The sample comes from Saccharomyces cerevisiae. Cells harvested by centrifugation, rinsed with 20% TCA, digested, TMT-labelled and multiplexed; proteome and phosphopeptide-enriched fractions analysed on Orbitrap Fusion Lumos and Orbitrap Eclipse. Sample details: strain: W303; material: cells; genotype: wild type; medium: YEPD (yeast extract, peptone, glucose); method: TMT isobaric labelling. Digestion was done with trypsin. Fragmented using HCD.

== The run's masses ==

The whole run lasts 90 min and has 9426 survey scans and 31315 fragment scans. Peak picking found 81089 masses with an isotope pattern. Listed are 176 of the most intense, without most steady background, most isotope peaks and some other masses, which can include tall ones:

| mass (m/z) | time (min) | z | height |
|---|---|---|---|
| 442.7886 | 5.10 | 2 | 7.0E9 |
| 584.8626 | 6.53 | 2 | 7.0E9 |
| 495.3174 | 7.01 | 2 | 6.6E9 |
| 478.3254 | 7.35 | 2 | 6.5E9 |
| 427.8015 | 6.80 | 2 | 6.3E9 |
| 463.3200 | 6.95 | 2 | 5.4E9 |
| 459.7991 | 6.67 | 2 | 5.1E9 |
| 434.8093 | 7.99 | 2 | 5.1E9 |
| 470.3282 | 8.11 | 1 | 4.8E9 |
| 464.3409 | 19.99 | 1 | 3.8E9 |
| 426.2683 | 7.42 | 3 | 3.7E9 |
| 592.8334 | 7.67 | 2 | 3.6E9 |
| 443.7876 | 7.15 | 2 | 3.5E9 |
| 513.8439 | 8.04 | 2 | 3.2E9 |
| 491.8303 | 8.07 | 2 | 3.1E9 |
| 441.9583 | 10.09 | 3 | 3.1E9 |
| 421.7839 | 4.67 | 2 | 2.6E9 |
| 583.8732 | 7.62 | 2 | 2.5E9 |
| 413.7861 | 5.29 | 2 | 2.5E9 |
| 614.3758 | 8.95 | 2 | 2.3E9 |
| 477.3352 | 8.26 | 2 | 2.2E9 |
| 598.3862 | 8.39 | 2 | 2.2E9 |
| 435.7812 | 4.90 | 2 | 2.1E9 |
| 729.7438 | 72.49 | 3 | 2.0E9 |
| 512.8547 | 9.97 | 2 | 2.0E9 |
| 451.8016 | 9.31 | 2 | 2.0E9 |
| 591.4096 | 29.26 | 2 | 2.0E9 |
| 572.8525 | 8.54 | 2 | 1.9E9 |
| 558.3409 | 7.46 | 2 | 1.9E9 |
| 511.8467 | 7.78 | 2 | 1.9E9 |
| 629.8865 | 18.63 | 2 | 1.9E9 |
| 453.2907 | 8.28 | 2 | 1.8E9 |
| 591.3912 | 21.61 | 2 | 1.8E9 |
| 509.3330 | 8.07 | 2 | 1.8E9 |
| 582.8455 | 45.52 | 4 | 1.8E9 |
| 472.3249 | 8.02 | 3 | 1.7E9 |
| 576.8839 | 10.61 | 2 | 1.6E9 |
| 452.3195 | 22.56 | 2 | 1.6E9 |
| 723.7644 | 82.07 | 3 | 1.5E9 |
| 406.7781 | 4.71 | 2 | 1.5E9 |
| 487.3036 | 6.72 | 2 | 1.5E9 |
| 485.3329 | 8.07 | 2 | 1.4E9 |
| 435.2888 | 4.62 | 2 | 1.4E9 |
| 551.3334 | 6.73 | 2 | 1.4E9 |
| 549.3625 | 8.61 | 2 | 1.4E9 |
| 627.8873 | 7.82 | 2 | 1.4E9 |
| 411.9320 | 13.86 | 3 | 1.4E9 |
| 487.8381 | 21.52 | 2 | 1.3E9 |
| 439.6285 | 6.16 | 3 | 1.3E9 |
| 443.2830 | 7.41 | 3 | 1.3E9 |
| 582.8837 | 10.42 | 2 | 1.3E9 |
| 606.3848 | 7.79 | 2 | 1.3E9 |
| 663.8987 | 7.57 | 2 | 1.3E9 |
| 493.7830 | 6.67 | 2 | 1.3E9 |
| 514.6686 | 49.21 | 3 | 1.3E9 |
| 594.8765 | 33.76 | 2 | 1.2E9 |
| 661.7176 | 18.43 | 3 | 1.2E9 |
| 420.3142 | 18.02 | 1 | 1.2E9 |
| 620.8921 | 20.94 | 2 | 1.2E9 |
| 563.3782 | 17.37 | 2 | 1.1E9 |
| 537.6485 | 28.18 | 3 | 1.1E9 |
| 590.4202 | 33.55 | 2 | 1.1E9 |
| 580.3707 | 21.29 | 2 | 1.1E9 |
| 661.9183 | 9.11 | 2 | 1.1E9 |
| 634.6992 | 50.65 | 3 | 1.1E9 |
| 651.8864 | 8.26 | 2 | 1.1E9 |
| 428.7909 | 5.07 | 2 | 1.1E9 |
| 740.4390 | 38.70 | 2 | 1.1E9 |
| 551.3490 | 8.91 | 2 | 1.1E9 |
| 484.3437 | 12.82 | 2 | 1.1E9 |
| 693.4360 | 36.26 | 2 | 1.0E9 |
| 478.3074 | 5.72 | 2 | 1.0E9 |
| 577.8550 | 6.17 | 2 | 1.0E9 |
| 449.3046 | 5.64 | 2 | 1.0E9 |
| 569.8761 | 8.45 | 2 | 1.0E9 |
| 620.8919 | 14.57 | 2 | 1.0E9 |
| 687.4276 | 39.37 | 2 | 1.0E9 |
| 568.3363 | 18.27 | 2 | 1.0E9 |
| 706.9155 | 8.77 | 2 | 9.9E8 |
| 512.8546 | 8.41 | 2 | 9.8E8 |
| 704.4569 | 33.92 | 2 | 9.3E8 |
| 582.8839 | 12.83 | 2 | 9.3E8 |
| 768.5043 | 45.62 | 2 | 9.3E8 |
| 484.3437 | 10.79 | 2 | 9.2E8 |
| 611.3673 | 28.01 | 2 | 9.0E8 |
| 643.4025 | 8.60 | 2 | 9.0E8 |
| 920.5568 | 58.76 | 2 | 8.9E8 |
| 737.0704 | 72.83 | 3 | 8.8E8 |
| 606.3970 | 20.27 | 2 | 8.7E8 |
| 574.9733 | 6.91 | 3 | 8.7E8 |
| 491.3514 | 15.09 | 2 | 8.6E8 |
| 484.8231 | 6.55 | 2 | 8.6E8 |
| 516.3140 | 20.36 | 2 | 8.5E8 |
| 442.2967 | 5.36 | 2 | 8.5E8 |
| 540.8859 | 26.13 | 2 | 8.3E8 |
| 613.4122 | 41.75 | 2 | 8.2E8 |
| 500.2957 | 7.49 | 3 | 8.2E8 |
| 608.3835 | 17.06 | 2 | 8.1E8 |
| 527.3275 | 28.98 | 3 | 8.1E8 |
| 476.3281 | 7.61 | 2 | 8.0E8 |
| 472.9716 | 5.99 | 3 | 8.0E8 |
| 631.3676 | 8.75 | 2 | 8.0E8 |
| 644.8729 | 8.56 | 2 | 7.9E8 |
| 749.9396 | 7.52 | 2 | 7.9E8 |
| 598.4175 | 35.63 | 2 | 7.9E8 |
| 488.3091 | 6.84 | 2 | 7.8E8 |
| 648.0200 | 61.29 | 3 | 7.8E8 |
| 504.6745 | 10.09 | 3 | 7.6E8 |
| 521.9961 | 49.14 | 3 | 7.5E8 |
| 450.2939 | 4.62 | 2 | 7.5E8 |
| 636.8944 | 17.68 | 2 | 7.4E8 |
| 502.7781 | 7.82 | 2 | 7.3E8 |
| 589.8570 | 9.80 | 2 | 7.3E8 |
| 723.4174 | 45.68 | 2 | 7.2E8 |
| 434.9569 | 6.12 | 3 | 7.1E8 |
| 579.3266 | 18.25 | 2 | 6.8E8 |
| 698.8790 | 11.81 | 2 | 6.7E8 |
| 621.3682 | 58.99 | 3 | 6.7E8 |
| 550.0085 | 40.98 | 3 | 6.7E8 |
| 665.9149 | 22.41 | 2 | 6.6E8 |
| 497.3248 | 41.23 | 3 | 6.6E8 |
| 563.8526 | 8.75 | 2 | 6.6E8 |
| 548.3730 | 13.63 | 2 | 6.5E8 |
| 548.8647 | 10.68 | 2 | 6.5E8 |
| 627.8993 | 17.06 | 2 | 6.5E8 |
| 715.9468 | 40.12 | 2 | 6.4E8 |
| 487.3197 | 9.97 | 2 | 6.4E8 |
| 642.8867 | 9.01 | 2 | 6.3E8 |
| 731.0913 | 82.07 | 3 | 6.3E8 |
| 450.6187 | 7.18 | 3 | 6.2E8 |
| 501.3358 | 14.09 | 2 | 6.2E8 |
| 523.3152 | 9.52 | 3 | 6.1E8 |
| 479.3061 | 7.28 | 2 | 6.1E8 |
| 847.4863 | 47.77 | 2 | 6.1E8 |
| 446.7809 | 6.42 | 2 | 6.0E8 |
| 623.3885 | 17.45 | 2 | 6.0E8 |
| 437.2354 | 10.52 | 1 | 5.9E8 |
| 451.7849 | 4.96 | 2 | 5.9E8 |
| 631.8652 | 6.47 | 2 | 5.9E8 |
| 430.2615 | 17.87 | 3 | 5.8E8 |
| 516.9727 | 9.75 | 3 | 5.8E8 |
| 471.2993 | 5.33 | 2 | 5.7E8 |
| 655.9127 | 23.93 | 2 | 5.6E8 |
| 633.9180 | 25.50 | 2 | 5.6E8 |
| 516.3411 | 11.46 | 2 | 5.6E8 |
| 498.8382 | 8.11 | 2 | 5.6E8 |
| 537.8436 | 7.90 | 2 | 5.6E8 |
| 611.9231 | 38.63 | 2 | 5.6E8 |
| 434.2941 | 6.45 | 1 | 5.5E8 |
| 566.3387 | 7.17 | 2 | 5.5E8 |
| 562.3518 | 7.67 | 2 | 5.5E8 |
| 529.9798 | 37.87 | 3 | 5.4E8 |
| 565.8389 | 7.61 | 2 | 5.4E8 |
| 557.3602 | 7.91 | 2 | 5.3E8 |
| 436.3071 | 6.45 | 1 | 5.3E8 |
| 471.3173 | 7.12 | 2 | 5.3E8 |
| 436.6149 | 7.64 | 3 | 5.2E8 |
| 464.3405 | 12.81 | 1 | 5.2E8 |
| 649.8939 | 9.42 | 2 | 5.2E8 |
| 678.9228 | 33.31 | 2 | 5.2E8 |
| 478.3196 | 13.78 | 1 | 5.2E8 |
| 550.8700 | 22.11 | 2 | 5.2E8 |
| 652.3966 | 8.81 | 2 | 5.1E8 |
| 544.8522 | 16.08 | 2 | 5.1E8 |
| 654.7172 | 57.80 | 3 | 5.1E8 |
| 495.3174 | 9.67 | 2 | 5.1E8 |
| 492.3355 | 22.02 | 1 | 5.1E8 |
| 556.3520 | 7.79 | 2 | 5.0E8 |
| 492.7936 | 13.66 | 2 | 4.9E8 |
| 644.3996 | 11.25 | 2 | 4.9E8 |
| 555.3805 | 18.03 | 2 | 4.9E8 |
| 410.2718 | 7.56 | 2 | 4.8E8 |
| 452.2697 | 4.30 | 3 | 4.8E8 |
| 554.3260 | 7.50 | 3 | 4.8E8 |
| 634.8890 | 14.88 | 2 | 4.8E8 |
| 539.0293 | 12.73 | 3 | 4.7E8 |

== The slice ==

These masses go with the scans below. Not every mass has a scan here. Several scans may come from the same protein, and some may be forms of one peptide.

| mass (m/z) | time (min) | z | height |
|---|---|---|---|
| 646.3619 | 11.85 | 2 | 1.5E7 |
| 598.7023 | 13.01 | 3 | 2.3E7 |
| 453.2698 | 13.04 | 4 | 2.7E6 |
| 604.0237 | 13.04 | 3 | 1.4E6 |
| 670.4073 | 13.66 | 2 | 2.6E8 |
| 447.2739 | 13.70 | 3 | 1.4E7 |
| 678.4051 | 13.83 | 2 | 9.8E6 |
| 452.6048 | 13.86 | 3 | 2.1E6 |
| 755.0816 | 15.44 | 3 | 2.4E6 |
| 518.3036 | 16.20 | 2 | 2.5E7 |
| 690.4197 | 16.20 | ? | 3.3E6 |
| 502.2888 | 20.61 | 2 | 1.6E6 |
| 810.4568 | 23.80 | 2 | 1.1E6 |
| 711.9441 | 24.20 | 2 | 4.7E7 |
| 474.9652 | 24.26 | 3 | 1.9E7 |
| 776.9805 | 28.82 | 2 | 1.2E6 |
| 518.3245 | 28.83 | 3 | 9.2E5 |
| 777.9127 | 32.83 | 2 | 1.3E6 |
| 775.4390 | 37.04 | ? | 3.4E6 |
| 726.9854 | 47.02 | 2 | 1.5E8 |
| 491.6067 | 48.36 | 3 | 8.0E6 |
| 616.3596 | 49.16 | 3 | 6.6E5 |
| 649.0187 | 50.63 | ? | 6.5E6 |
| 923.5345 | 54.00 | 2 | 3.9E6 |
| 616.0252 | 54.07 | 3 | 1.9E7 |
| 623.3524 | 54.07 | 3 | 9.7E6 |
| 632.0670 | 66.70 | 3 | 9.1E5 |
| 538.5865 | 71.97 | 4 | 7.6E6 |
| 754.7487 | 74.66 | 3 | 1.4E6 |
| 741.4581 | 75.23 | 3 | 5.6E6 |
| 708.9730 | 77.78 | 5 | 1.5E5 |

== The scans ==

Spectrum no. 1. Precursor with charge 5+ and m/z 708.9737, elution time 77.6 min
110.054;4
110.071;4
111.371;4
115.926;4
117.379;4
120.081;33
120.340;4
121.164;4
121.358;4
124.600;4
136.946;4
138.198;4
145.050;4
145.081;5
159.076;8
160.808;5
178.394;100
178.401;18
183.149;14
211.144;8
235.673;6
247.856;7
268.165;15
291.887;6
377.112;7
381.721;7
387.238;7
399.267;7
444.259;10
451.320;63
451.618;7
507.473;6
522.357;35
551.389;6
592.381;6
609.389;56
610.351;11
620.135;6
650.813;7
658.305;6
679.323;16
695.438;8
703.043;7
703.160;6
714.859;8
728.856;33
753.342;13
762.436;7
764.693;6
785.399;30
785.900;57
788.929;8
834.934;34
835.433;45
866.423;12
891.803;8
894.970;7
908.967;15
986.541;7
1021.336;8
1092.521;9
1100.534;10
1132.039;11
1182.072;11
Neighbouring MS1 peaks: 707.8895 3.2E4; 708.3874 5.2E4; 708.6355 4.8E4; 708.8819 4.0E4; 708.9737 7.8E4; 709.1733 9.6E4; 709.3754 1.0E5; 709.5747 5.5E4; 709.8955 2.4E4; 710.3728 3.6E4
Fragment matches:
* 451.32 = y(1)
* 785.90 = b(12)^2 13C
* 609.39 = y(3)
* 835.43 = b(13)^2 13C
* 522.36 = y(2)
* 834.93 = b(13)^2
* 728.86 = b(11)^2
* 120.08 = immonium F
* 785.40 = b(12)^2
* 679.32 = b(10)^2
* 268.17 = internal PLG
* 183.15 = internal IP-CO
* 753.34 = b(4)
* 866.42 = b(5)
* 1132.04 = b(18)^2
* 1092.52 = b(7)
* 159.08 = internal SA
* 211.14 = internal IP
* 650.81 = b(9)^2
* 377.11 = internal M(ox)ND
* 110.07 = immonium H
Likeliest peptide: (tmtpro)-MSDDIPEHAGVIVFAM(ox)NDVPLGFGVSAK(tmtpro)
Confidence: 90%
Next best: none found
Source protein: 60S ribosome subunit biogenesis protein NIP7 (NIP7, Q08962)

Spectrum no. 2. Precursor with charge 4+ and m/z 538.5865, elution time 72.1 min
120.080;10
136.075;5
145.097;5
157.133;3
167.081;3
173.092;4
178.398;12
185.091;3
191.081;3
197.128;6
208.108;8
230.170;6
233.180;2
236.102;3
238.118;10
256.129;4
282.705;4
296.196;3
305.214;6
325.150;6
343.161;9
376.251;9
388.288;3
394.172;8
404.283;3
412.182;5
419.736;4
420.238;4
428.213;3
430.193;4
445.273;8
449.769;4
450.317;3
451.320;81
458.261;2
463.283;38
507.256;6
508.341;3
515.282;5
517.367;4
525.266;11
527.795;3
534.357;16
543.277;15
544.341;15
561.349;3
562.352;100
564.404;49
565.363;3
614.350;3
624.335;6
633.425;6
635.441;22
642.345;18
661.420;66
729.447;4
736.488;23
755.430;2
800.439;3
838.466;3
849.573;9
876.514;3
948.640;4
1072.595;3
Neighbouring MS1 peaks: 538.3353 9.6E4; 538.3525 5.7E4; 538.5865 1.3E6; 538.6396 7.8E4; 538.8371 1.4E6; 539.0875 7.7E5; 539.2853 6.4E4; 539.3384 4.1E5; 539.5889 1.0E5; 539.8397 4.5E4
Fragment matches:
* 562.35 = b(3)
* 451.32 = y(1)
* 661.42 = b(4)
* 564.40 = y(2)
* 463.28 = b(2)
* 736.49 = y(4)
* 635.44 = y(3)
* 534.36 = a(3)
* 543.28 = internal PSASSL
* 544.34 = b(3)-H2O
* 238.12 = internal PSA-H2O
* 849.57 = y(5)
* 343.16 = internal PSAS
* 376.25 = b(1)
* 445.27 = b(2)-H2O
* 197.13 = internal VP
* 633.43 = a(4)
* 305.21 = whole tag
* 145.10 = internal TA-CO
* 173.09 = internal TA
* 948.64 = y(6)
* 282.71 = y(2)^2
* 256.13 = internal PSA
* 430.19 = internal PSASS
* 1072.60 = b(9)-H2O
* 185.09 = internal PS
* 167.08 = internal PS-H2O
* 296.20 = internal VVP
Likeliest peptide: (tmtpro)-ASVVPSASSLVITALK(tmtpro)
Confidence: 99%
Next best: none found
Source protein: Large ribosomal subunit protein uL11A (RPL12A, P0CX53)

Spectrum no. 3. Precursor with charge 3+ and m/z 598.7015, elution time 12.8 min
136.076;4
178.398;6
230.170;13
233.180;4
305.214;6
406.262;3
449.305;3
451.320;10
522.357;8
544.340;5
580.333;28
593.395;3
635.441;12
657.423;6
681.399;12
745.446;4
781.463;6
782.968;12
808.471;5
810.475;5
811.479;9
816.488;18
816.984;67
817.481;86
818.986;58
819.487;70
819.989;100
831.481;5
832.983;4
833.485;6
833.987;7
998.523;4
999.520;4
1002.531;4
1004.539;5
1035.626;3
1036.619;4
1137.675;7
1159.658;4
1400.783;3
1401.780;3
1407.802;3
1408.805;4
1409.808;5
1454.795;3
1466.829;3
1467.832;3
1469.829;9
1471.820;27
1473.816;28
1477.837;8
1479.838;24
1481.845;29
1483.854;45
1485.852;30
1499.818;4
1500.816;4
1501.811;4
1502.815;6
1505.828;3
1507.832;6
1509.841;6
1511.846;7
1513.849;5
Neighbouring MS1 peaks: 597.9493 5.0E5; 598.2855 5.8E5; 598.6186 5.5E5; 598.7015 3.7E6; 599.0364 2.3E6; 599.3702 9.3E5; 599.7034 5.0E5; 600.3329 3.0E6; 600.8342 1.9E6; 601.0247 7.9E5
Fragment matches:
* 580.33 = b(5)^2
* 635.44 = y(3)
* 451.32 = y(1)
* 522.36 = y(2)
* 305.21 = whole tag
* 1159.66 = b(5)
Likeliest peptide: (tmtpro)-K(tmtpro)VGEDIAK(tmtpro) with a sodium ion in place of a proton (+21.982 Da); the site is not settled
Confidence: 25%
Next best: none found
Source protein: Large ribosomal subunit protein uL11A (RPL12A, P0CX53), if the peptide is right

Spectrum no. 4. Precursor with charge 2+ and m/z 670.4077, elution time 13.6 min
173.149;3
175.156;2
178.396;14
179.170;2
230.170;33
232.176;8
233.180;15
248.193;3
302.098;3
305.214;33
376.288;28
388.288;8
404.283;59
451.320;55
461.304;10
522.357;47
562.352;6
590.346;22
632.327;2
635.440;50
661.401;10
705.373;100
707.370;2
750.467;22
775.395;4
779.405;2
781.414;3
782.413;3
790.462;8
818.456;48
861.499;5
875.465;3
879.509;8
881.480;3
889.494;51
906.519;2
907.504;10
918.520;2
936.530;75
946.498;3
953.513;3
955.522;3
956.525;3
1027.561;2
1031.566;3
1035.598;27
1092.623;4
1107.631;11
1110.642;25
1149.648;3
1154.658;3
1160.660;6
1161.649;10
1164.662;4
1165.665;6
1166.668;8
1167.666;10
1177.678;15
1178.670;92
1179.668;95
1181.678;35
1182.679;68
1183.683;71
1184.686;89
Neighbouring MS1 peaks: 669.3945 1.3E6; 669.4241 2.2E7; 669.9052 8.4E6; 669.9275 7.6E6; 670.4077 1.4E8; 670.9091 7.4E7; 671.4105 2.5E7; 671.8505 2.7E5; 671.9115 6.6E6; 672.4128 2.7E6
Fragment matches:
* 705.37 = b(4)
* 936.53 = y(6)
* 404.28 = b(1)
* 451.32 = y(1)
* 889.49 = b(6)
* 635.44 = y(3)
* 818.46 = b(5)
* 522.36 = y(2)
* 305.21 = whole tag
* 376.29 = a(1)
* 590.35 = b(3)
* 750.47 = y(4)
* 461.30 = b(2)
* 661.40 = prec-H2O^2
* 879.51 = y(5)
* 790.46 = a(5)
* 562.35 = a(3)
* 861.50 = y(5)-H2O
* 302.10 = internal GED
* 918.52 = y(6)-H2O
Likeliest peptide: (tmtpro)-VGEDIAK(tmtpro)
Confidence: 99%
Next best: none found
Source protein: Large ribosomal subunit protein uL11A (RPL12A, P0CX53)

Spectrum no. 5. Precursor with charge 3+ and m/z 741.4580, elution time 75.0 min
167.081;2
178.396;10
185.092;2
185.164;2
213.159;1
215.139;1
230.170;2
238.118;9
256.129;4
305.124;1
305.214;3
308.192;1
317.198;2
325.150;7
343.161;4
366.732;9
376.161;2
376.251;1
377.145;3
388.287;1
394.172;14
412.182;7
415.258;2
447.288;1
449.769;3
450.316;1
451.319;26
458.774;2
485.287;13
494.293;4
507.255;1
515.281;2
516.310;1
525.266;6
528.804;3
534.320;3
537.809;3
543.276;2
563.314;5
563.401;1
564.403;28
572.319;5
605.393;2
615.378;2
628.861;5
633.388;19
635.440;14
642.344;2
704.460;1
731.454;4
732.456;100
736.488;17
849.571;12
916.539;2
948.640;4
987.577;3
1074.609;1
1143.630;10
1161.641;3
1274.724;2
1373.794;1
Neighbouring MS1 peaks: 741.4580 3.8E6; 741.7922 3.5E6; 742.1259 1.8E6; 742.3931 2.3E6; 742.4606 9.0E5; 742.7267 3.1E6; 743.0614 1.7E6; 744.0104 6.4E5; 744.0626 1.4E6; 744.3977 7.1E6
Compared with scan 2, this peptide measures about 71.04 Da heavier. Recurring here: that scan's b(1), y(1), y(2), y(3), y(4), y(5) and y(6). Shifted by that mass: that scan's b(2) to 534.32 (b(3) here), b(3) to 633.39 (b(4) here), b(4) to 732.46 (b(5) here).
Fragment matches:
* 732.46 = b(5)
* 564.40 = y(2)
* 451.32 = y(1)
* 633.39 = b(4)
* 736.49 = y(4)
* 635.44 = y(3)
* 849.57 = y(5)
* 1143.63 = b(10)-H2O
* 238.12 = internal PSA-H2O
* 256.13 = internal PSA
* 343.16 = internal PSAS
* 948.64 = y(6)
* 534.32 = b(3)
* 1161.64 = b(10)
* 305.21 = whole tag
* 987.58 = b(8)
* 185.09 = internal PS
* 916.54 = b(7)
* 615.38 = b(4)-H2O
* 543.28 = internal PSASSL
* 167.08 = internal PS-H2O
* 1274.72 = b(11)
* 605.39 = a(4)
* 185.16 = internal LV-CO
* 376.25 = b(1)
* 704.46 = a(5)
* 447.29 = b(2)
* 213.16 = internal LV
* 215.14 = internal IT
* 1074.61 = b(9)
* 1373.79 = b(12)
* 516.31 = b(3)-H2O
Likeliest peptide: (tmtpro)-AASVVPSASSLVITALK(tmtpro)
Confidence: 99%
Next best: none found
Source protein: Large ribosomal subunit protein uL11A (RPL12A, P0CX53)

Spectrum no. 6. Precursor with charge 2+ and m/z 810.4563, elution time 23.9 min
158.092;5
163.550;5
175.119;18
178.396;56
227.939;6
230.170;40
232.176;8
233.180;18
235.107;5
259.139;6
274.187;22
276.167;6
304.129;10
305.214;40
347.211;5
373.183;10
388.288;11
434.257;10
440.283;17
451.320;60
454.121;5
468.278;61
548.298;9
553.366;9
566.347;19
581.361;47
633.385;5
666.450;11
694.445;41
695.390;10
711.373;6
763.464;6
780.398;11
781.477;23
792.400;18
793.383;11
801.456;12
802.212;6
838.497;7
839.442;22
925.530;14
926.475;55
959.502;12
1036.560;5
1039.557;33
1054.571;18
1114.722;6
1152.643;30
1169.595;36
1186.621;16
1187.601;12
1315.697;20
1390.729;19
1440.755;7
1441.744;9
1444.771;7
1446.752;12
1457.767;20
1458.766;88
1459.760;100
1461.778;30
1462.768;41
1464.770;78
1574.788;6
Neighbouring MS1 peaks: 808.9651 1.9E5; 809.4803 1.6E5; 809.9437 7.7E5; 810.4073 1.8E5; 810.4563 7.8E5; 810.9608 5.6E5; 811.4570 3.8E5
Fragment matches:
* 468.28 = b(1)
* 451.32 = y(1)
* 926.48 = y(6)
* 581.36 = b(2)
* 694.45 = b(3)
* 305.21 = whole tag
* 1169.60 = b(8)
* 1039.56 = y(7)
* 1152.64 = y(8)
* 781.48 = b(4)
* 839.44 = y(5)
* 566.35 = y(2)
* 1054.57 = b(7)
* 440.28 = a(1)
* 925.53 = b(6)
* 801.46 = prec-H2O^2
* 666.45 = a(3)
* 695.39 = y(3)
* 553.37 = a(2)
* 838.50 = b(5)
* 763.46 = b(4)-H2O
* 1036.56 = b(7)-H2O
Likeliest peptide: (tmtpro)-YLLSGSEDK(tmtpro)
Confidence: 90%
Next best: none found
Source protein: SAGA complex/transcription factor TFIID complex subunit TAF5 (TAF5, P38129)

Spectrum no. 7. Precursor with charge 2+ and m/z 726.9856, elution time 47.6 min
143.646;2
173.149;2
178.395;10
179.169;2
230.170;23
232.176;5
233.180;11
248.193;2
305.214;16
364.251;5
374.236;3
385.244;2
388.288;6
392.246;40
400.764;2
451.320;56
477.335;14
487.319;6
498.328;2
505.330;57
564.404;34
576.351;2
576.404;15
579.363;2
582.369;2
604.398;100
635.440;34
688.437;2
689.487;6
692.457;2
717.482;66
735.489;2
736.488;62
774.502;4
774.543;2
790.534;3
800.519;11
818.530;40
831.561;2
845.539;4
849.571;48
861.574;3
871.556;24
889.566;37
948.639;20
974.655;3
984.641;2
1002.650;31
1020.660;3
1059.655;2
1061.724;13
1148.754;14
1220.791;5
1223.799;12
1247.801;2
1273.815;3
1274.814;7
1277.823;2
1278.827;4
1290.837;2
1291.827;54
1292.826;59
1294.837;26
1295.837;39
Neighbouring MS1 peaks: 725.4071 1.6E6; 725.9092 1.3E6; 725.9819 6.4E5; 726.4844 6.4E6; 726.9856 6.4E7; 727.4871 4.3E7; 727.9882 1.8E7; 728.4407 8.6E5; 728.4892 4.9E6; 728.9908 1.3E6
Relative to scan 2, the neutral mass is about 698.36 Da lighter. Shared peaks include that scan's y(1), y(2), y(3), y(4), y(5) and y(6).
Fragment matches:
* 604.40 = b(3)
* 717.48 = b(4)
* 736.49 = y(4)
* 505.33 = b(2)
* 451.32 = y(1)
* 849.57 = y(5)
* 392.25 = b(1)
* 818.53 = b(5)
* 889.57 = b(6)
* 564.40 = y(2)
* 635.44 = y(3)
* 1002.65 = b(7)
* 871.56 = b(6)-H2O
* 948.64 = y(6)
* 305.21 = whole tag
* 576.40 = a(3)
* 477.34 = a(2)
* 1061.72 = y(7)
* 800.52 = b(5)-H2O
* 487.32 = b(2)-H2O
* 689.49 = a(4)
* 364.25 = a(1)
* 790.53 = a(5)
* 861.57 = a(6)
* 974.66 = a(7)
* 831.56 = y(5)-H2O
* 385.24 = internal VITA
* 984.64 = b(7)-H2O
Likeliest peptide: (tmtpro)-SLVITALK(tmtpro)
Confidence: 99%
Next best: none found
Source protein: Large ribosomal subunit protein uL11A (RPL12A, P0CX53)

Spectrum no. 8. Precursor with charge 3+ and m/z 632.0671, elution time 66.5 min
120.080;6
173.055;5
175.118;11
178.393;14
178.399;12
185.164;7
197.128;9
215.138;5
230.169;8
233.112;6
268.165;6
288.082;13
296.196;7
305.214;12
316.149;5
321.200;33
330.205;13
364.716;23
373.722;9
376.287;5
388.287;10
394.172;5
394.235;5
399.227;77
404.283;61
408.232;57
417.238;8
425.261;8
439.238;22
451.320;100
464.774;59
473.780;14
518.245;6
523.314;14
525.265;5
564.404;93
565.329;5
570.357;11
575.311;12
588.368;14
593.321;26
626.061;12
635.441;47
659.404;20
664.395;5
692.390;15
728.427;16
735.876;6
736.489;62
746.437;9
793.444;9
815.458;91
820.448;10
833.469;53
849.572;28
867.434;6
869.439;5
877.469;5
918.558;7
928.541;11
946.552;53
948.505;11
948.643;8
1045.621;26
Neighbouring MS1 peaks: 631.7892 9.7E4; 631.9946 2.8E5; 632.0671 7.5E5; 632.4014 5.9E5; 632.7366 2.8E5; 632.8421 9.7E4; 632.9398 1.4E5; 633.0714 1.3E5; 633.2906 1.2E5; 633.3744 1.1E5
Compared with scan 2, this peptide measures about 257.14 Da lighter. The peaks in common include scan 2's y(1), y(2), y(3), y(4), y(5) and y(6). Shifted by that mass: scan 2's b(4) to 404.28 (b(1) here).
Fragment matches:
* 451.32 = y(1)
* 564.40 = y(2)
* 815.46 = b(6)-H2O
* 736.49 = y(4)
* 404.28 = b(1)
* 833.47 = b(6)
* 946.55 = b(7)
* 635.44 = y(3)
* 849.57 = y(5)
* 1045.62 = b(8)
* 659.40 = b(4)
* 728.43 = b(5)-H2O
* 588.37 = b(3)
* 305.21 = whole tag
* 626.06 = prec-H2O^3
* 928.54 = b(7)-H2O
* 570.36 = b(3)-H2O
* 746.44 = b(5)
* 197.13 = internal IT-H2O
* 948.64 = y(6)
* 918.56 = a(7)
* 215.14 = internal IT
* 376.29 = a(1)
Likeliest peptide: (tmtpro)-VPSASSLVITALK(tmtpro)
Confidence: 99%
Next best: none found
Source protein: Large ribosomal subunit protein uL11A (RPL12A, P0CX53)

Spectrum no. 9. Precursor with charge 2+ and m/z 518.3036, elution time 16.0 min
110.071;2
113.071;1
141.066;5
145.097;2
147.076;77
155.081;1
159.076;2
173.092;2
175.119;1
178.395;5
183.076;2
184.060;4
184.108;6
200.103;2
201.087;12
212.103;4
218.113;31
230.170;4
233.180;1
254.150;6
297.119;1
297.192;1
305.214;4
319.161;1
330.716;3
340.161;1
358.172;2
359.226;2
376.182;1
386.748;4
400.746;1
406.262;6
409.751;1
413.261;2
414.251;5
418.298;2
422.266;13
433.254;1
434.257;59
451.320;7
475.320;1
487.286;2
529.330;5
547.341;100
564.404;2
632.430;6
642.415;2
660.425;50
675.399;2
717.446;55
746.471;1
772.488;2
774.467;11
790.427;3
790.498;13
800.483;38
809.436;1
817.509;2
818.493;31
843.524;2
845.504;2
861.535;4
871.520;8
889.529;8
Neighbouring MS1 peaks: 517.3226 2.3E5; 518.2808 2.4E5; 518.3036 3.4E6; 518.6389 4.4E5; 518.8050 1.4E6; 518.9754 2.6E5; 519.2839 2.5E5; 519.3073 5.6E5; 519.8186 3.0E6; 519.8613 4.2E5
Fragment matches:
* 547.34 = b(2)
* 147.08 = y(1)
* 434.26 = b(1)
* 717.45 = b(4)
* 660.43 = b(3)
* 800.48 = b(5)-H2O
* 218.11 = y(2)
* 818.49 = b(5)
* 790.50 = a(5)
* 201.09 = y(2)-NH3
* 889.53 = b(6)
* 871.52 = b(6)-H2O
* 406.26 = a(1)
* 632.43 = a(3)
* 141.07 = internal GT-H2O
* 529.33 = b(2)-H2O
* 305.21 = whole tag
* 861.54 = a(6)
* 200.10 = y(2)-H2O
* 173.09 = internal TA
* 358.17 = y(4)-H2O
* 159.08 = internal GT
* 145.10 = internal TA-CO
* 642.42 = b(3)-H2O
* 319.16 = y(3)
* 376.18 = y(4)
* 155.08 = internal TA-H2O
Likeliest peptide: (tmtpro)-EILGTAQ
Confidence: 99%
Next best: none found
Source protein: Large ribosomal subunit protein uL11A (RPL12A, P0CX53)

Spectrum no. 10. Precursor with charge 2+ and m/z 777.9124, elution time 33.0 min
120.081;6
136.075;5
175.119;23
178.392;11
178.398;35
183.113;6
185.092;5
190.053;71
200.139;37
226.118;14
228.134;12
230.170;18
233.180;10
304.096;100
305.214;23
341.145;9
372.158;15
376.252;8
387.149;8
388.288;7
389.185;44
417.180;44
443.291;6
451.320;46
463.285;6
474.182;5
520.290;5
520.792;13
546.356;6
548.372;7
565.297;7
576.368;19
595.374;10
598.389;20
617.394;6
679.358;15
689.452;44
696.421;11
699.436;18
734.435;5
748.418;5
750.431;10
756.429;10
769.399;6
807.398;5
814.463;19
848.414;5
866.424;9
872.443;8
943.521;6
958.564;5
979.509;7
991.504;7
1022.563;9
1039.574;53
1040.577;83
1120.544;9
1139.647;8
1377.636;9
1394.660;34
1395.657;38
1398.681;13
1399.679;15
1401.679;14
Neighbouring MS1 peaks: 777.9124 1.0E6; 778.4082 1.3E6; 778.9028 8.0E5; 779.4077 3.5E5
Fragment matches:
* 304.10 = b(2)
* 190.05 = b(1)
* 1039.57 = y(6)
* 451.32 = y(1)
* 389.19 = a(3)
* 417.18 = b(3)
* 305.21 = whole tag
* 598.39 = y(2)
* 814.46 = y(4)
* 699.44 = y(3)
* 341.15 = internal PQD
* 769.40 = prec-NH3^2
* 120.08 = immonium F
* 520.29 = y(6)^2
Likeliest peptide: (ac)-M(ox)NIVPQDTFK(tmtpro)
Confidence: 95%
Next best: none found
Source protein: Proteasome maturation factor UMP1 (UMP1, P38293)

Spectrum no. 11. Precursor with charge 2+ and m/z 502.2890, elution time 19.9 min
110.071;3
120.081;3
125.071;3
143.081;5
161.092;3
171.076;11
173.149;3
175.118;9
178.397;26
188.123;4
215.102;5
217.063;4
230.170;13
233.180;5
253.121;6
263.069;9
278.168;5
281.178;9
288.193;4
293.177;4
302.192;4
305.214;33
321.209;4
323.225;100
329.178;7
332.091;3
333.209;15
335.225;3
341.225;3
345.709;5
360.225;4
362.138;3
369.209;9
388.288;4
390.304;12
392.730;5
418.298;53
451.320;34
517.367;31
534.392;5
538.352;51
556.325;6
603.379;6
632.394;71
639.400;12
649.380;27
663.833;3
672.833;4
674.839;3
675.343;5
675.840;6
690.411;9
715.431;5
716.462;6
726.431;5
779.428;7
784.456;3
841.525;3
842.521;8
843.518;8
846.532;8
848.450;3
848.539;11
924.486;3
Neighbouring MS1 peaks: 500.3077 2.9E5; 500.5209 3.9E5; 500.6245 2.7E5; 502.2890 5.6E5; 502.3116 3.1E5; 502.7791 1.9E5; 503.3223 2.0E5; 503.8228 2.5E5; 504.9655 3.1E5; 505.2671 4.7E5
Fragment matches: nothing assigned
Likeliest peptide: no confident match

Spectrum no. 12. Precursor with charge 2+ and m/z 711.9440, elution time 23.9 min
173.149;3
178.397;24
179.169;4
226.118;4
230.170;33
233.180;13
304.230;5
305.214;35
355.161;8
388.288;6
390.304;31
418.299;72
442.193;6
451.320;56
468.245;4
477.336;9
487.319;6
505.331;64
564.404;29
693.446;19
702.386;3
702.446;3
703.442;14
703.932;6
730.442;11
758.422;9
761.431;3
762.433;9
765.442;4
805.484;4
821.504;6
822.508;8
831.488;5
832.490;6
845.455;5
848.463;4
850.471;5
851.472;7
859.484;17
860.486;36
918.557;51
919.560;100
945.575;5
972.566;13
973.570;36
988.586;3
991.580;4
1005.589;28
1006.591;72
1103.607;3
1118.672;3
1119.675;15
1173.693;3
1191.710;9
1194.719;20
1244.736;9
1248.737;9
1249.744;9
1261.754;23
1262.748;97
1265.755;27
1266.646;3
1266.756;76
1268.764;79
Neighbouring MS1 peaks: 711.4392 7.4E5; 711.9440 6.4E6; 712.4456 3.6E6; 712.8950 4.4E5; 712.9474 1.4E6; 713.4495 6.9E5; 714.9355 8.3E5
Fragment matches:
* 418.30 = b(1)
* 505.33 = b(2)
* 451.32 = y(1)
* 918.56 = y(5)
* 305.21 = whole tag
* 390.30 = a(1)
* 564.40 = y(2)
* 1005.59 = y(6)
* 693.45 = y(3)
* 859.48 = b(5)
* 972.57 = b(6)
* 730.44 = b(4)
* 477.34 = a(2)
* 355.16 = internal PQE
* 442.19 = internal SPQE
* 821.50 = y(4)
* 487.32 = b(2)-H2O
* 831.49 = a(5)
* 468.25 = internal PQEL
* 702.45 = a(4)
Likeliest peptide: (tmtpro)-LSPQELK(tmtpro)
Confidence: 95%
Next best: none found
Source protein: mRNA stability protein IGO2 (IGO2, Q9P305)

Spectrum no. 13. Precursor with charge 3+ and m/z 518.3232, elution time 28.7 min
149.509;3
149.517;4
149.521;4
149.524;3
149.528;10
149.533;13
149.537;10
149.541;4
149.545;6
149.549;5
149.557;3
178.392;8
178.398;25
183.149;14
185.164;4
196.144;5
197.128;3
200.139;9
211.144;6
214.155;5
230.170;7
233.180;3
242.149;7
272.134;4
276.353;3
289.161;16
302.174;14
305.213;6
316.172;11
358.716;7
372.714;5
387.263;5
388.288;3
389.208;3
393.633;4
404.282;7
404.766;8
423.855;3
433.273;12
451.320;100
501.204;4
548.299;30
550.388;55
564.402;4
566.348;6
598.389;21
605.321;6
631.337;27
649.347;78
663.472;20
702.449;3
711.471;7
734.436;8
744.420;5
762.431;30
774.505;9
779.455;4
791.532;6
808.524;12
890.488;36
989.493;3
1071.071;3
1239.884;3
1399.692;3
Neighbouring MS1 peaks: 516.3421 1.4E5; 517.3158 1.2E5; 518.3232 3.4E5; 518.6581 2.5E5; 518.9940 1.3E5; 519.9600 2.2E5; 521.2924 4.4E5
Fragment matches:
* 451.32 = y(1)
* 649.35 = b(3)
* 550.39 = y(2)
* 890.49 = b(5)
* 762.43 = b(4)
* 548.30 = b(2)
* 631.34 = b(3)-H2O
* 663.47 = y(3)
* 433.27 = b(1)
* 774.51 = y(4)-NH3
* 734.44 = a(4)
* 242.15 = internal LQ
* 791.53 = y(4)
* 305.21 = whole tag
* 214.16 = internal LQ-CO
* 744.42 = b(4)-H2O
Likeliest peptide: (tmtpro)-QDTLQLVK(tmtpro)
Confidence: 99%
Next best: none found
Source protein: tRNA-dihydrouridine(20) synthase [NAD(P)+] (SMM1, P53720)

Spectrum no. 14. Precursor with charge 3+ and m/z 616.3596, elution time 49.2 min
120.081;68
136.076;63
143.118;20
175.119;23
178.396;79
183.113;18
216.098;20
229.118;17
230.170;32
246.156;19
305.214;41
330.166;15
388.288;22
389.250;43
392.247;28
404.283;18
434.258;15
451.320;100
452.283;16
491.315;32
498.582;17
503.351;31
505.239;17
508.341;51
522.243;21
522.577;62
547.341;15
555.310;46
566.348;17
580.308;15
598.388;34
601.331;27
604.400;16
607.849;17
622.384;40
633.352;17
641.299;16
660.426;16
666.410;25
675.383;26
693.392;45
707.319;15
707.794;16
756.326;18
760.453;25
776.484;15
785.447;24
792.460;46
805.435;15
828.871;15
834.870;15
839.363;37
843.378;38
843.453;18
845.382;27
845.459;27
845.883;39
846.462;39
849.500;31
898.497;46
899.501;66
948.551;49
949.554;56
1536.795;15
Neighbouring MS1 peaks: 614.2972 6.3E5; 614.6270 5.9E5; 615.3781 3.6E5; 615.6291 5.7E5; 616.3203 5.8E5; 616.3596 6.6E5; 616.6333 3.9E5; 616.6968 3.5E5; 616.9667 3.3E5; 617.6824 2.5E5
Fragment matches:
* 899.50 = y(8) 13C
* 898.50 = y(8)
* 389.25 = y(3)
* 305.21 = whole tag
* 491.32 = b(2)
* 849.50 = b(6)
* 392.25 = b(1)
* 601.33 = y(5)
* 760.45 = b(5)-H2O
* 175.12 = y(1)
* 604.40 = b(3)
Likeliest peptide: (tmtpro)-SVLSSAVPSLPDTLR as its M+1 isotope
Confidence: 99%
Next best: none found
Source protein: Proteasome maturation factor UMP1 (UMP1, P38293)

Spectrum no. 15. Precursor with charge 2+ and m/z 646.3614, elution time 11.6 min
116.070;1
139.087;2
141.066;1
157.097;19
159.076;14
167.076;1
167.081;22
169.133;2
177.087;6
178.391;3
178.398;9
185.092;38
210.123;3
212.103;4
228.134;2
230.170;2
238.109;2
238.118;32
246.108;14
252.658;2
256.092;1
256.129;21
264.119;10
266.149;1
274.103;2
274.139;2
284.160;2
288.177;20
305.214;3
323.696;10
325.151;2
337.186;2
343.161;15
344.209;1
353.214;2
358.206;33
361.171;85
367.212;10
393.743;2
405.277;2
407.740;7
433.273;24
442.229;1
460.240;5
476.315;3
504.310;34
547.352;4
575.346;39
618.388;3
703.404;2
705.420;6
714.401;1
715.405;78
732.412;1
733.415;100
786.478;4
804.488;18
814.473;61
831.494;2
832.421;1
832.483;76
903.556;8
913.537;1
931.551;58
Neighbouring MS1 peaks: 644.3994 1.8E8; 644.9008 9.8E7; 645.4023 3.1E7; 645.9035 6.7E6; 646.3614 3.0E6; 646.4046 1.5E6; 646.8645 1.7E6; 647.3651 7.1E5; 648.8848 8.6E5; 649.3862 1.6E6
Fragment matches:
* 733.42 = b(5)
* 361.17 = y(4)
* 715.41 = b(5)-H2O
* 832.48 = b(6)
* 814.47 = b(6)-H2O
* 931.55 = b(7)
* 575.35 = b(3)
* 185.09 = internal PS
* 504.31 = b(2)
* 238.12 = internal PSA-H2O
* 433.27 = b(1)
* 167.08 = internal PS-H2O
* 256.13 = internal PSA
* 157.10 = internal PS-CO
* 804.49 = a(6)
* 343.16 = y(4)-H2O
* 246.11 = y(3)-H2O
* 159.08 = y(2)-H2O
* 264.12 = y(3)
* 903.56 = a(7)
* 705.42 = a(5)
* 177.09 = y(2)
* 460.24 = y(5)
* 547.35 = a(3)
* 476.32 = a(2)
* 305.21 = whole tag
* 405.28 = a(1)
* 284.16 = internal VPS
* 266.15 = internal VPS-H2O
* 442.23 = y(5)-H2O
* 913.54 = b(7)-H2O
Likeliest peptide: (tmtpro)-QAAASVVPSAS
Confidence: 99%
Next best: none found
Source protein: Large ribosomal subunit protein uL11A (RPL12A, P0CX53)

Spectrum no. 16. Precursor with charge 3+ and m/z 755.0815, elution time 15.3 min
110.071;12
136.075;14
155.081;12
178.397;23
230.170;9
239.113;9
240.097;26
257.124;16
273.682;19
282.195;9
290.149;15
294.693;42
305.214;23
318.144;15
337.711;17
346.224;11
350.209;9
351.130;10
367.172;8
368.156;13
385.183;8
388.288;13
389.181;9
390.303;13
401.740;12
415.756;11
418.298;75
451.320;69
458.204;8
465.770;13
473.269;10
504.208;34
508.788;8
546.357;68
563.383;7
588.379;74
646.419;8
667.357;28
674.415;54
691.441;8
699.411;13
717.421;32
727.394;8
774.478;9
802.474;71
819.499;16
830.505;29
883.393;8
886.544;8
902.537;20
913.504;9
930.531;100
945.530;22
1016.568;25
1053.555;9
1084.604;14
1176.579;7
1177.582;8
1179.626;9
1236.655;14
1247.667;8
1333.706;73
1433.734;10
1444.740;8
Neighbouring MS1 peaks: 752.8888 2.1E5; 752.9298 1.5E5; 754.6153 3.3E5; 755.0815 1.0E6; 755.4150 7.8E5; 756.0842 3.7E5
Fragment matches:
* 930.53 = b(5)
* 418.30 = b(1)
* 588.38 = y(2)
* 1333.71 = y(9)
* 802.47 = b(4)
* 451.32 = y(1)
* 546.36 = b(2)
* 674.42 = b(3)
* 294.69 = y(2)^2
* 504.21 = internal PGYAD
* 717.42 = y(3)
* 830.51 = y(4)
* 667.36 = y(9)^2
* 1016.57 = y(6)
* 305.21 = whole tag
* 945.53 = y(5)
* 902.54 = a(5)
* 257.12 = internal QQ
* 318.14 = internal PGY
* 1084.60 = b(7)
* 1236.66 = y(8)
* 136.08 = immonium Y
* 699.41 = y(3)-H2O
* 390.30 = a(1)
* 110.07 = immonium H
* 155.08 = internal PG
* 415.76 = y(4)^2
* 473.27 = y(5)^2
* 1433.73 = b(10)
* 774.48 = a(4)
* 389.18 = internal PGYA
* 1179.63 = y(7)
* 913.50 = b(5)-NH3
* 350.21 = y(3)-H2O^2
* 385.18 = internal QQQ
* 646.42 = a(3)
* 1247.67 = b(8)
* 1444.74 = y(10)-NH3
* 508.79 = y(6)^2
Likeliest peptide: (tmtpro)-IQQQQPGYADLEHK(tmtpro)
Confidence: 99%
Next best: none found
Source protein: Cytochrome b-c1 complex subunit 6, mitochondrial (QCR6, P00127)

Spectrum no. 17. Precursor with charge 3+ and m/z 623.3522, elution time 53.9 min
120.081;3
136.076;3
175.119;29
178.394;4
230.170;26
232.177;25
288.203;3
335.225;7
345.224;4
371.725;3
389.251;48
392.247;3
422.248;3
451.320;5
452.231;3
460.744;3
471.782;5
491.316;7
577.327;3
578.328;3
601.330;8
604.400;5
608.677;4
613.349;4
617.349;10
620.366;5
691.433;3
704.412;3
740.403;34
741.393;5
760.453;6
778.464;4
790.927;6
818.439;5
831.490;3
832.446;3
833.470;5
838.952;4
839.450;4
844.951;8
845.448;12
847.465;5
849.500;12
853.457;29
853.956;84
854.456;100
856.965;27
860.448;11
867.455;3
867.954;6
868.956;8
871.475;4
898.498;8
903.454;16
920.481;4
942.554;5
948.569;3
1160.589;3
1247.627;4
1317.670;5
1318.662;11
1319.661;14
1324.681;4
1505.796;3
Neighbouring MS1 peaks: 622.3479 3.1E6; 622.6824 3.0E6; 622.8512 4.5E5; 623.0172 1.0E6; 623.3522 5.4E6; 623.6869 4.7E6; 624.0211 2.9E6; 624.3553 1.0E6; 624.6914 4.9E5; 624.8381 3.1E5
Fragment matches:
* 389.25 = y(3)
* 175.12 = y(1)
* 903.45 = y(8)-NH3
* 849.50 = b(6)
* 617.35 = prec-H2O^3
* 491.32 = b(2)
* 760.45 = b(5)-H2O
* 604.40 = b(3)
* 1247.63 = y(12)-NH3
* 778.46 = b(5)
* 920.48 = y(8)
* 948.57 = b(7)
* 392.25 = b(1)
* 288.20 = y(2)
* 1160.59 = y(11)-NH3
* 460.74 = y(8)^2
* 831.49 = b(6)-H2O
* 691.43 = b(4)
* 452.23 = y(8)-NH3^2
Likeliest peptide: (tmtpro)-SVLSSAVPSLPDTLR with a sodium ion in place of a proton (+21.982 Da); the site is not settled
Confidence: 90%
Next best: none found
Source protein: Proteasome maturation factor UMP1 (UMP1, P38293)

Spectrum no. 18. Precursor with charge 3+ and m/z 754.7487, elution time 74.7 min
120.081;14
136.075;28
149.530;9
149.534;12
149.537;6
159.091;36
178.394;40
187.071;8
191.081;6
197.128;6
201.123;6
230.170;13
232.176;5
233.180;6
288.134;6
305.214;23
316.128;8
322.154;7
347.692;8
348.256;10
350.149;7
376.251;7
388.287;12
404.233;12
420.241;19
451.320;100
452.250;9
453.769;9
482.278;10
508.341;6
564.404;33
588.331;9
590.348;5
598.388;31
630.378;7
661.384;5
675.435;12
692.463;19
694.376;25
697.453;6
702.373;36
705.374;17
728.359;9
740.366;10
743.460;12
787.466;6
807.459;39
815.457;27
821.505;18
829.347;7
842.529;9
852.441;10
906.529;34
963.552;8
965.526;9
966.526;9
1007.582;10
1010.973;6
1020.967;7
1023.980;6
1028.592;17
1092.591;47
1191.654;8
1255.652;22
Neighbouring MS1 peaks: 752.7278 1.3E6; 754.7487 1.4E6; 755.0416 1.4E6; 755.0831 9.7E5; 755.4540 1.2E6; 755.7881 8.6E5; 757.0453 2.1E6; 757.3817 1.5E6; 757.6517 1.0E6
Fragment matches:
* 451.32 = y(1)
* 1092.59 = b(7)
* 807.46 = b(4)
* 159.09 = immonium W
* 906.53 = b(5)
* 564.40 = y(2)
* 136.08 = immonium Y
* 694.38 = b(3)
* 305.21 = whole tag
* 1255.65 = b(8)
* 692.46 = y(3)
* 821.51 = y(4)
* 1028.59 = b(7)-CH4SO
* 675.44 = y(3)-NH3
* 743.46 = b(4)-CH4SO
* 1007.58 = y(5)
* 452.25 = b(1)
* 842.53 = b(5)-CH4SO
* 187.07 = internal GE
* 316.13 = internal WE
* 1191.65 = b(8)-CH4SO
* 963.55 = b(6)
* 350.15 = internal YW
* 630.38 = b(3)-CH4SO
* 322.15 = internal YW-CO
* 288.13 = internal WE-CO
Likeliest peptide: (tmtpro)-M(ox)LELVGEYWEQLK(tmtpro)
Confidence: 99%
Next best: none found
Source protein: Cytochrome b-c1 complex subunit 6, mitochondrial (QCR6, P00127)

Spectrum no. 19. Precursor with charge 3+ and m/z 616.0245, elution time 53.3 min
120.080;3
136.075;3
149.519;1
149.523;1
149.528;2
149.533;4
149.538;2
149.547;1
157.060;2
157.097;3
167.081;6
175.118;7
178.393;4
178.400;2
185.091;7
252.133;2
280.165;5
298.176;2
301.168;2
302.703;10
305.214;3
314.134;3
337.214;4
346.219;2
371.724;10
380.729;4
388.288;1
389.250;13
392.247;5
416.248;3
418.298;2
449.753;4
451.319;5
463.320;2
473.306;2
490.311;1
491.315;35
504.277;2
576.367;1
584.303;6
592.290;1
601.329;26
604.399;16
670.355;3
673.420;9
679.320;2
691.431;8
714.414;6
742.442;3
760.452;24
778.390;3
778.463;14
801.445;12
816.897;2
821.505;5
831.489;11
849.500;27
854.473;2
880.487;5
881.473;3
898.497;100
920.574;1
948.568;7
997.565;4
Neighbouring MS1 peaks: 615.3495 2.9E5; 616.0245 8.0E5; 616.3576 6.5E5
Against scan 17, the neutral mass is about 21.98 Da lighter. The peaks in common include that scan's b(2), b(3), b(4), b(5), b(6), b(7), y(1) and y(3). Shifted by that mass, divided by the ion's charge: scan 17's y(8) to 898.50, y(8)^2 to 449.75.
Fragment matches:
* 898.50 = y(8)
* 491.32 = b(2)
* 849.50 = b(6)
* 601.33 = y(5)
* 760.45 = b(5)-H2O
* 604.40 = b(3)
* 778.46 = b(5)
* 389.25 = y(3)
* 801.45 = y(7)
* 831.49 = b(6)-H2O
* 673.42 = b(4)-H2O
* 691.43 = b(4)
* 948.57 = b(7)
* 175.12 = y(1)
* 185.09 = internal PS
* 167.08 = internal PS-H2O
* 714.41 = y(6)
* 584.30 = y(5)-NH3
* 280.17 = internal PSL-H2O
* 392.25 = b(1)
* 880.49 = y(8)-H2O
* 821.51 = a(6)
* 449.75 = y(8)^2
* 997.57 = y(9)
* 157.10 = internal PS-CO
* 881.47 = y(8)-NH3
* 305.21 = whole tag
* 314.13 = internal PDT
* 504.28 = y(4)
* 463.32 = a(2)
* 298.18 = internal PSL
* 473.31 = b(2)-H2O
* 301.17 = y(5)^2
* 920.57 = a(7)
Likeliest peptide: (tmtpro)-SVLSSAVPSLPDTLR
Confidence: 99%
Next best: none found
Source protein: Proteasome maturation factor UMP1 (UMP1, P38293)

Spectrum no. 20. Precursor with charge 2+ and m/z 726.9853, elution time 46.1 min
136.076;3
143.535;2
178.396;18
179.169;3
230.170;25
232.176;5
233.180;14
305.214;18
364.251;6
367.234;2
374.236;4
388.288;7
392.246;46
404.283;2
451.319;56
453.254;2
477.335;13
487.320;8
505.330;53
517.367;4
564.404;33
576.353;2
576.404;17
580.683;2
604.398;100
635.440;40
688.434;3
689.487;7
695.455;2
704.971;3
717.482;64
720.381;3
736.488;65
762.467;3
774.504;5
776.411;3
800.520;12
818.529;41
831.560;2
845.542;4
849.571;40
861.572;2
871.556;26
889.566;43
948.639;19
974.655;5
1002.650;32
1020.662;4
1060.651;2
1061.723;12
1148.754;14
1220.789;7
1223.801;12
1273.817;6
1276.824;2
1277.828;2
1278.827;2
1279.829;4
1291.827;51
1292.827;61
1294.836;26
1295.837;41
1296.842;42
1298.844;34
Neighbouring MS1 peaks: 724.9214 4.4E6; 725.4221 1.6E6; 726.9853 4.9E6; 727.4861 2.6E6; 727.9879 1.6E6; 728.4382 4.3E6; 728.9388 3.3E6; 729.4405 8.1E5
Same precursor as scan 7, but 2 min earlier. Recurring here: that scan's b(7), y(1), y(2), y(3), y(4), y(5), y(6) and y(7).
Fragment matches:
* 604.40 = b(3)
* 736.49 = y(4)
* 717.48 = b(4)
* 451.32 = y(1)
* 505.33 = b(2)
* 392.25 = b(1)
* 889.57 = b(6)
* 818.53 = b(5)
* 635.44 = y(3)
* 849.57 = y(5)
* 564.40 = y(2)
* 1002.65 = b(7)
* 871.56 = b(6)-H2O
* 948.64 = y(6)
* 305.21 = whole tag
* 576.40 = a(3)
* 477.34 = a(2)
* 800.52 = b(5)-H2O
* 1061.72 = y(7)
* 487.32 = b(2)-H2O
* 689.49 = a(4)
* 364.25 = a(1)
* 974.66 = a(7)
* 831.56 = y(5)-H2O
* 861.57 = a(6)
Likeliest peptide: (tmtpro)-SLVITALK(tmtpro)
Confidence: 99%
Next best: none found
Source protein: Large ribosomal subunit protein uL11A (RPL12A, P0CX53)

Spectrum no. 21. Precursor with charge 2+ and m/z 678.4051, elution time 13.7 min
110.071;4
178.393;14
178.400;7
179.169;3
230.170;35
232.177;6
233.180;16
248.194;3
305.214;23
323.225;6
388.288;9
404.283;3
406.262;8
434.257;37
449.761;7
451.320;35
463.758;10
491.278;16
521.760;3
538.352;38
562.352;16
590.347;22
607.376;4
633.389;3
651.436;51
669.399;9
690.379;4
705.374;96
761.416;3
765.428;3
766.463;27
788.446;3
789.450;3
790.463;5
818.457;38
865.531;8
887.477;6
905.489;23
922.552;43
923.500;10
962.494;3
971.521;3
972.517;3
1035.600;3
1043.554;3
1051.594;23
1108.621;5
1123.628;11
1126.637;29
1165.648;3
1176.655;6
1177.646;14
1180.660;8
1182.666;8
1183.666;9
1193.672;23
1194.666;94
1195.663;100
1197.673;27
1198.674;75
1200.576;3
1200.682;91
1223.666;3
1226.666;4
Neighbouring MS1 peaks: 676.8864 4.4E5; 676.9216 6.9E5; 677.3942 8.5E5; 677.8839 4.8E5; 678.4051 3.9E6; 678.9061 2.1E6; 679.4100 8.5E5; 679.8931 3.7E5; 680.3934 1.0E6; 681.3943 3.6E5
Fragment matches:
* 705.37 = b(4)
* 651.44 = y(3)
* 922.55 = y(6)
* 538.35 = y(2)
* 818.46 = b(5)
* 434.26 = b(1)
* 451.32 = y(1)
* 766.46 = y(4)
* 305.21 = whole tag
* 905.49 = b(6)
* 590.35 = b(3)
* 491.28 = b(2)
* 562.35 = a(3)
* 669.40 = prec-H2O^2
* 406.26 = a(1)
* 865.53 = y(5)
* 887.48 = b(6)-H2O
* 790.46 = a(5)
Likeliest peptide: (tmtpro)-EGVDLSK(tmtpro)
Confidence: 99%
Next best: none found
Source protein: mRNA stability protein IGO2 (IGO2, Q9P305)

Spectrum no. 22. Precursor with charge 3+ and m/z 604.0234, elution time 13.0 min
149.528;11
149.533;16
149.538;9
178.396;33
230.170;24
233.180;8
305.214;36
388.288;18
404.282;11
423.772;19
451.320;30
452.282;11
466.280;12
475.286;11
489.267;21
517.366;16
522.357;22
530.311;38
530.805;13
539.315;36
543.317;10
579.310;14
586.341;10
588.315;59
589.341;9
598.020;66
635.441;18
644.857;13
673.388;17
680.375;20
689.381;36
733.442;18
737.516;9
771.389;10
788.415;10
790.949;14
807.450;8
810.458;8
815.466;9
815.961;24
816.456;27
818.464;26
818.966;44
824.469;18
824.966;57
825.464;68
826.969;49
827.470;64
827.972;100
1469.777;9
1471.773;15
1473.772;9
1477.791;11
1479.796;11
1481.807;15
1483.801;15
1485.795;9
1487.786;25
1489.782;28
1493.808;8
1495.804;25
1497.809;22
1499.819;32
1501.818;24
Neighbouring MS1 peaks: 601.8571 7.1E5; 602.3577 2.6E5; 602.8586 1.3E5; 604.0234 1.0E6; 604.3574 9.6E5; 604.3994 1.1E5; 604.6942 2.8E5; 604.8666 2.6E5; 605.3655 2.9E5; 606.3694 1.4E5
Against scan 4, this peptide measures about 470.25 Da heavier. The peaks in common include that scan's y(1), y(2) and y(3).
Fragment matches:
* 598.02 = prec-H2O^3
* 588.32 = b(5)^2
* 305.21 = whole tag
* 451.32 = y(1)
* 522.36 = y(2)
* 680.38 = b(7)^2
* 635.44 = y(3)
* 579.31 = b(5)-H2O^2
* 644.86 = b(6)^2
* 788.42 = y(4)
* 771.39 = y(4)-NH3
* 737.52 = b(1)
Likeliest peptide: (tmtpro)-K(tmtpro)VGEDIAK(tmtpro) + a calcium ion in place of two protons (+37.947 Da) (site open)
Confidence: 90%
Next best: none found
Source protein: Large ribosomal subunit protein uL11A (RPL12A, P0CX53)

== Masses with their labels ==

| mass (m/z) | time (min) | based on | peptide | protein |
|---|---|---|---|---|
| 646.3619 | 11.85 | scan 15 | (tmtpro)-QAAASVVPSAS | RPL12A |
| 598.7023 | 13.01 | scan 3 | (tmtpro)-K(tmtpro)VGEDIAK(tmtpro) with a sodium ion in place of a proton (+21.982 Da); the site is not settled (only a guess) | RPL12A, if the peptide is right |
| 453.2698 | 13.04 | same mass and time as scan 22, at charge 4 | (tmtpro)-K(tmtpro)VGEDIAK(tmtpro) with a calcium ion in place of two protons (+37.947 Da) (unlocalised) | RPL12A |
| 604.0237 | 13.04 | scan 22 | (tmtpro)-K(tmtpro)VGEDIAK(tmtpro) with a calcium ion in place of two protons (+37.947 Da) (unlocalised) | RPL12A |
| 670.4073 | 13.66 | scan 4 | (tmtpro)-VGEDIAK(tmtpro) | RPL12A |
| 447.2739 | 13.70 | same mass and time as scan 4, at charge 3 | (tmtpro)-VGEDIAK(tmtpro) | RPL12A |
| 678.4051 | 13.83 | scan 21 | (tmtpro)-EGVDLSK(tmtpro) | IGO2 |
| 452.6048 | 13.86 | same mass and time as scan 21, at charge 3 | (tmtpro)-EGVDLSK(tmtpro) | IGO2 |
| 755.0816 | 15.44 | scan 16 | (tmtpro)-IQQQQPGYADLEHK(tmtpro) | QCR6 |
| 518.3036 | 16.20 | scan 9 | (tmtpro)-EILGTAQ | RPL12A |
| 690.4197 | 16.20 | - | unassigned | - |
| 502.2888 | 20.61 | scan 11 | unassigned | - |
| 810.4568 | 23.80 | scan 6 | (tmtpro)-YLLSGSEDK(tmtpro) | TAF5 |
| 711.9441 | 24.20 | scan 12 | (tmtpro)-LSPQELK(tmtpro) | IGO2 |
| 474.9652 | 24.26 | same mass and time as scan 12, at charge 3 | (tmtpro)-LSPQELK(tmtpro) | IGO2 |
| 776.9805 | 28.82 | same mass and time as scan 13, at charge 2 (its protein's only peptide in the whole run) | (tmtpro)-QDTLQLVK(tmtpro) | SMM1 (rests on one peptide) |
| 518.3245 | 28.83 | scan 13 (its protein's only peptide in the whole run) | (tmtpro)-QDTLQLVK(tmtpro) | SMM1 (rests on one peptide) |
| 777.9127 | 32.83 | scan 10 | (ac)-M(ox)NIVPQDTFK(tmtpro) | UMP1 |
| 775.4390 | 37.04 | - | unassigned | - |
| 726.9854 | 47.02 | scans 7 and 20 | (tmtpro)-SLVITALK(tmtpro) | RPL12A |
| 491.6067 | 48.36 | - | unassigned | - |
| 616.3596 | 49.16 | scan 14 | (tmtpro)-SVLSSAVPSLPDTLR as its M+1 isotope | UMP1 |
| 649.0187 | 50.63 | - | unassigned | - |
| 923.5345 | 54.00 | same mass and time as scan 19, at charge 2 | (tmtpro)-SVLSSAVPSLPDTLR | UMP1 |
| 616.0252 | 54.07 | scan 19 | (tmtpro)-SVLSSAVPSLPDTLR | UMP1 |
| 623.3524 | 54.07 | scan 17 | (tmtpro)-SVLSSAVPSLPDTLR with a sodium ion in place of a proton (+21.982 Da) (unlocalised) | UMP1 |
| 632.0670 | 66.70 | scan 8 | (tmtpro)-VPSASSLVITALK(tmtpro) | RPL12A |
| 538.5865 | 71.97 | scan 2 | (tmtpro)-ASVVPSASSLVITALK(tmtpro) | RPL12A |
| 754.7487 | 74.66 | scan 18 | (tmtpro)-M(ox)LELVGEYWEQLK(tmtpro) | QCR6 |
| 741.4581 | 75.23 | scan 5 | (tmtpro)-AASVVPSASSLVITALK(tmtpro) | RPL12A |
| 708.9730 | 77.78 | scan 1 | (tmtpro)-MSDDIPEHAGVIVFAM(ox)NDVPLGFGVSAK(tmtpro) | NIP7 |

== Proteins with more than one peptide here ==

- Scans 2, 4, 5, 7, 8, 9, 15, 20 and 22: 8 peptides of Large ribosomal subunit protein uL11A (RPL12A, P0CX53). These scans cover residues 41-48, 68-86 and 131-137 of its 165 residues. Scan 3 may belong here too.
- Scans 10, 14, 17 and 19: 2 peptides of Proteasome maturation factor UMP1 (UMP1, P38293). These scans cover residues 1-10 and 20-34 of its 148 residues.
- Scans 12 and 21: 2 peptides of mRNA stability protein IGO2 (IGO2, Q9P305). These scans cover residues 23-36 of its 131 residues.
- Scans 16 and 18: 2 peptides of Cytochrome b-c1 complex subunit 6, mitochondrial (QCR6, P00127). These scans cover residues 3-15 and 107-120 of its 147 residues.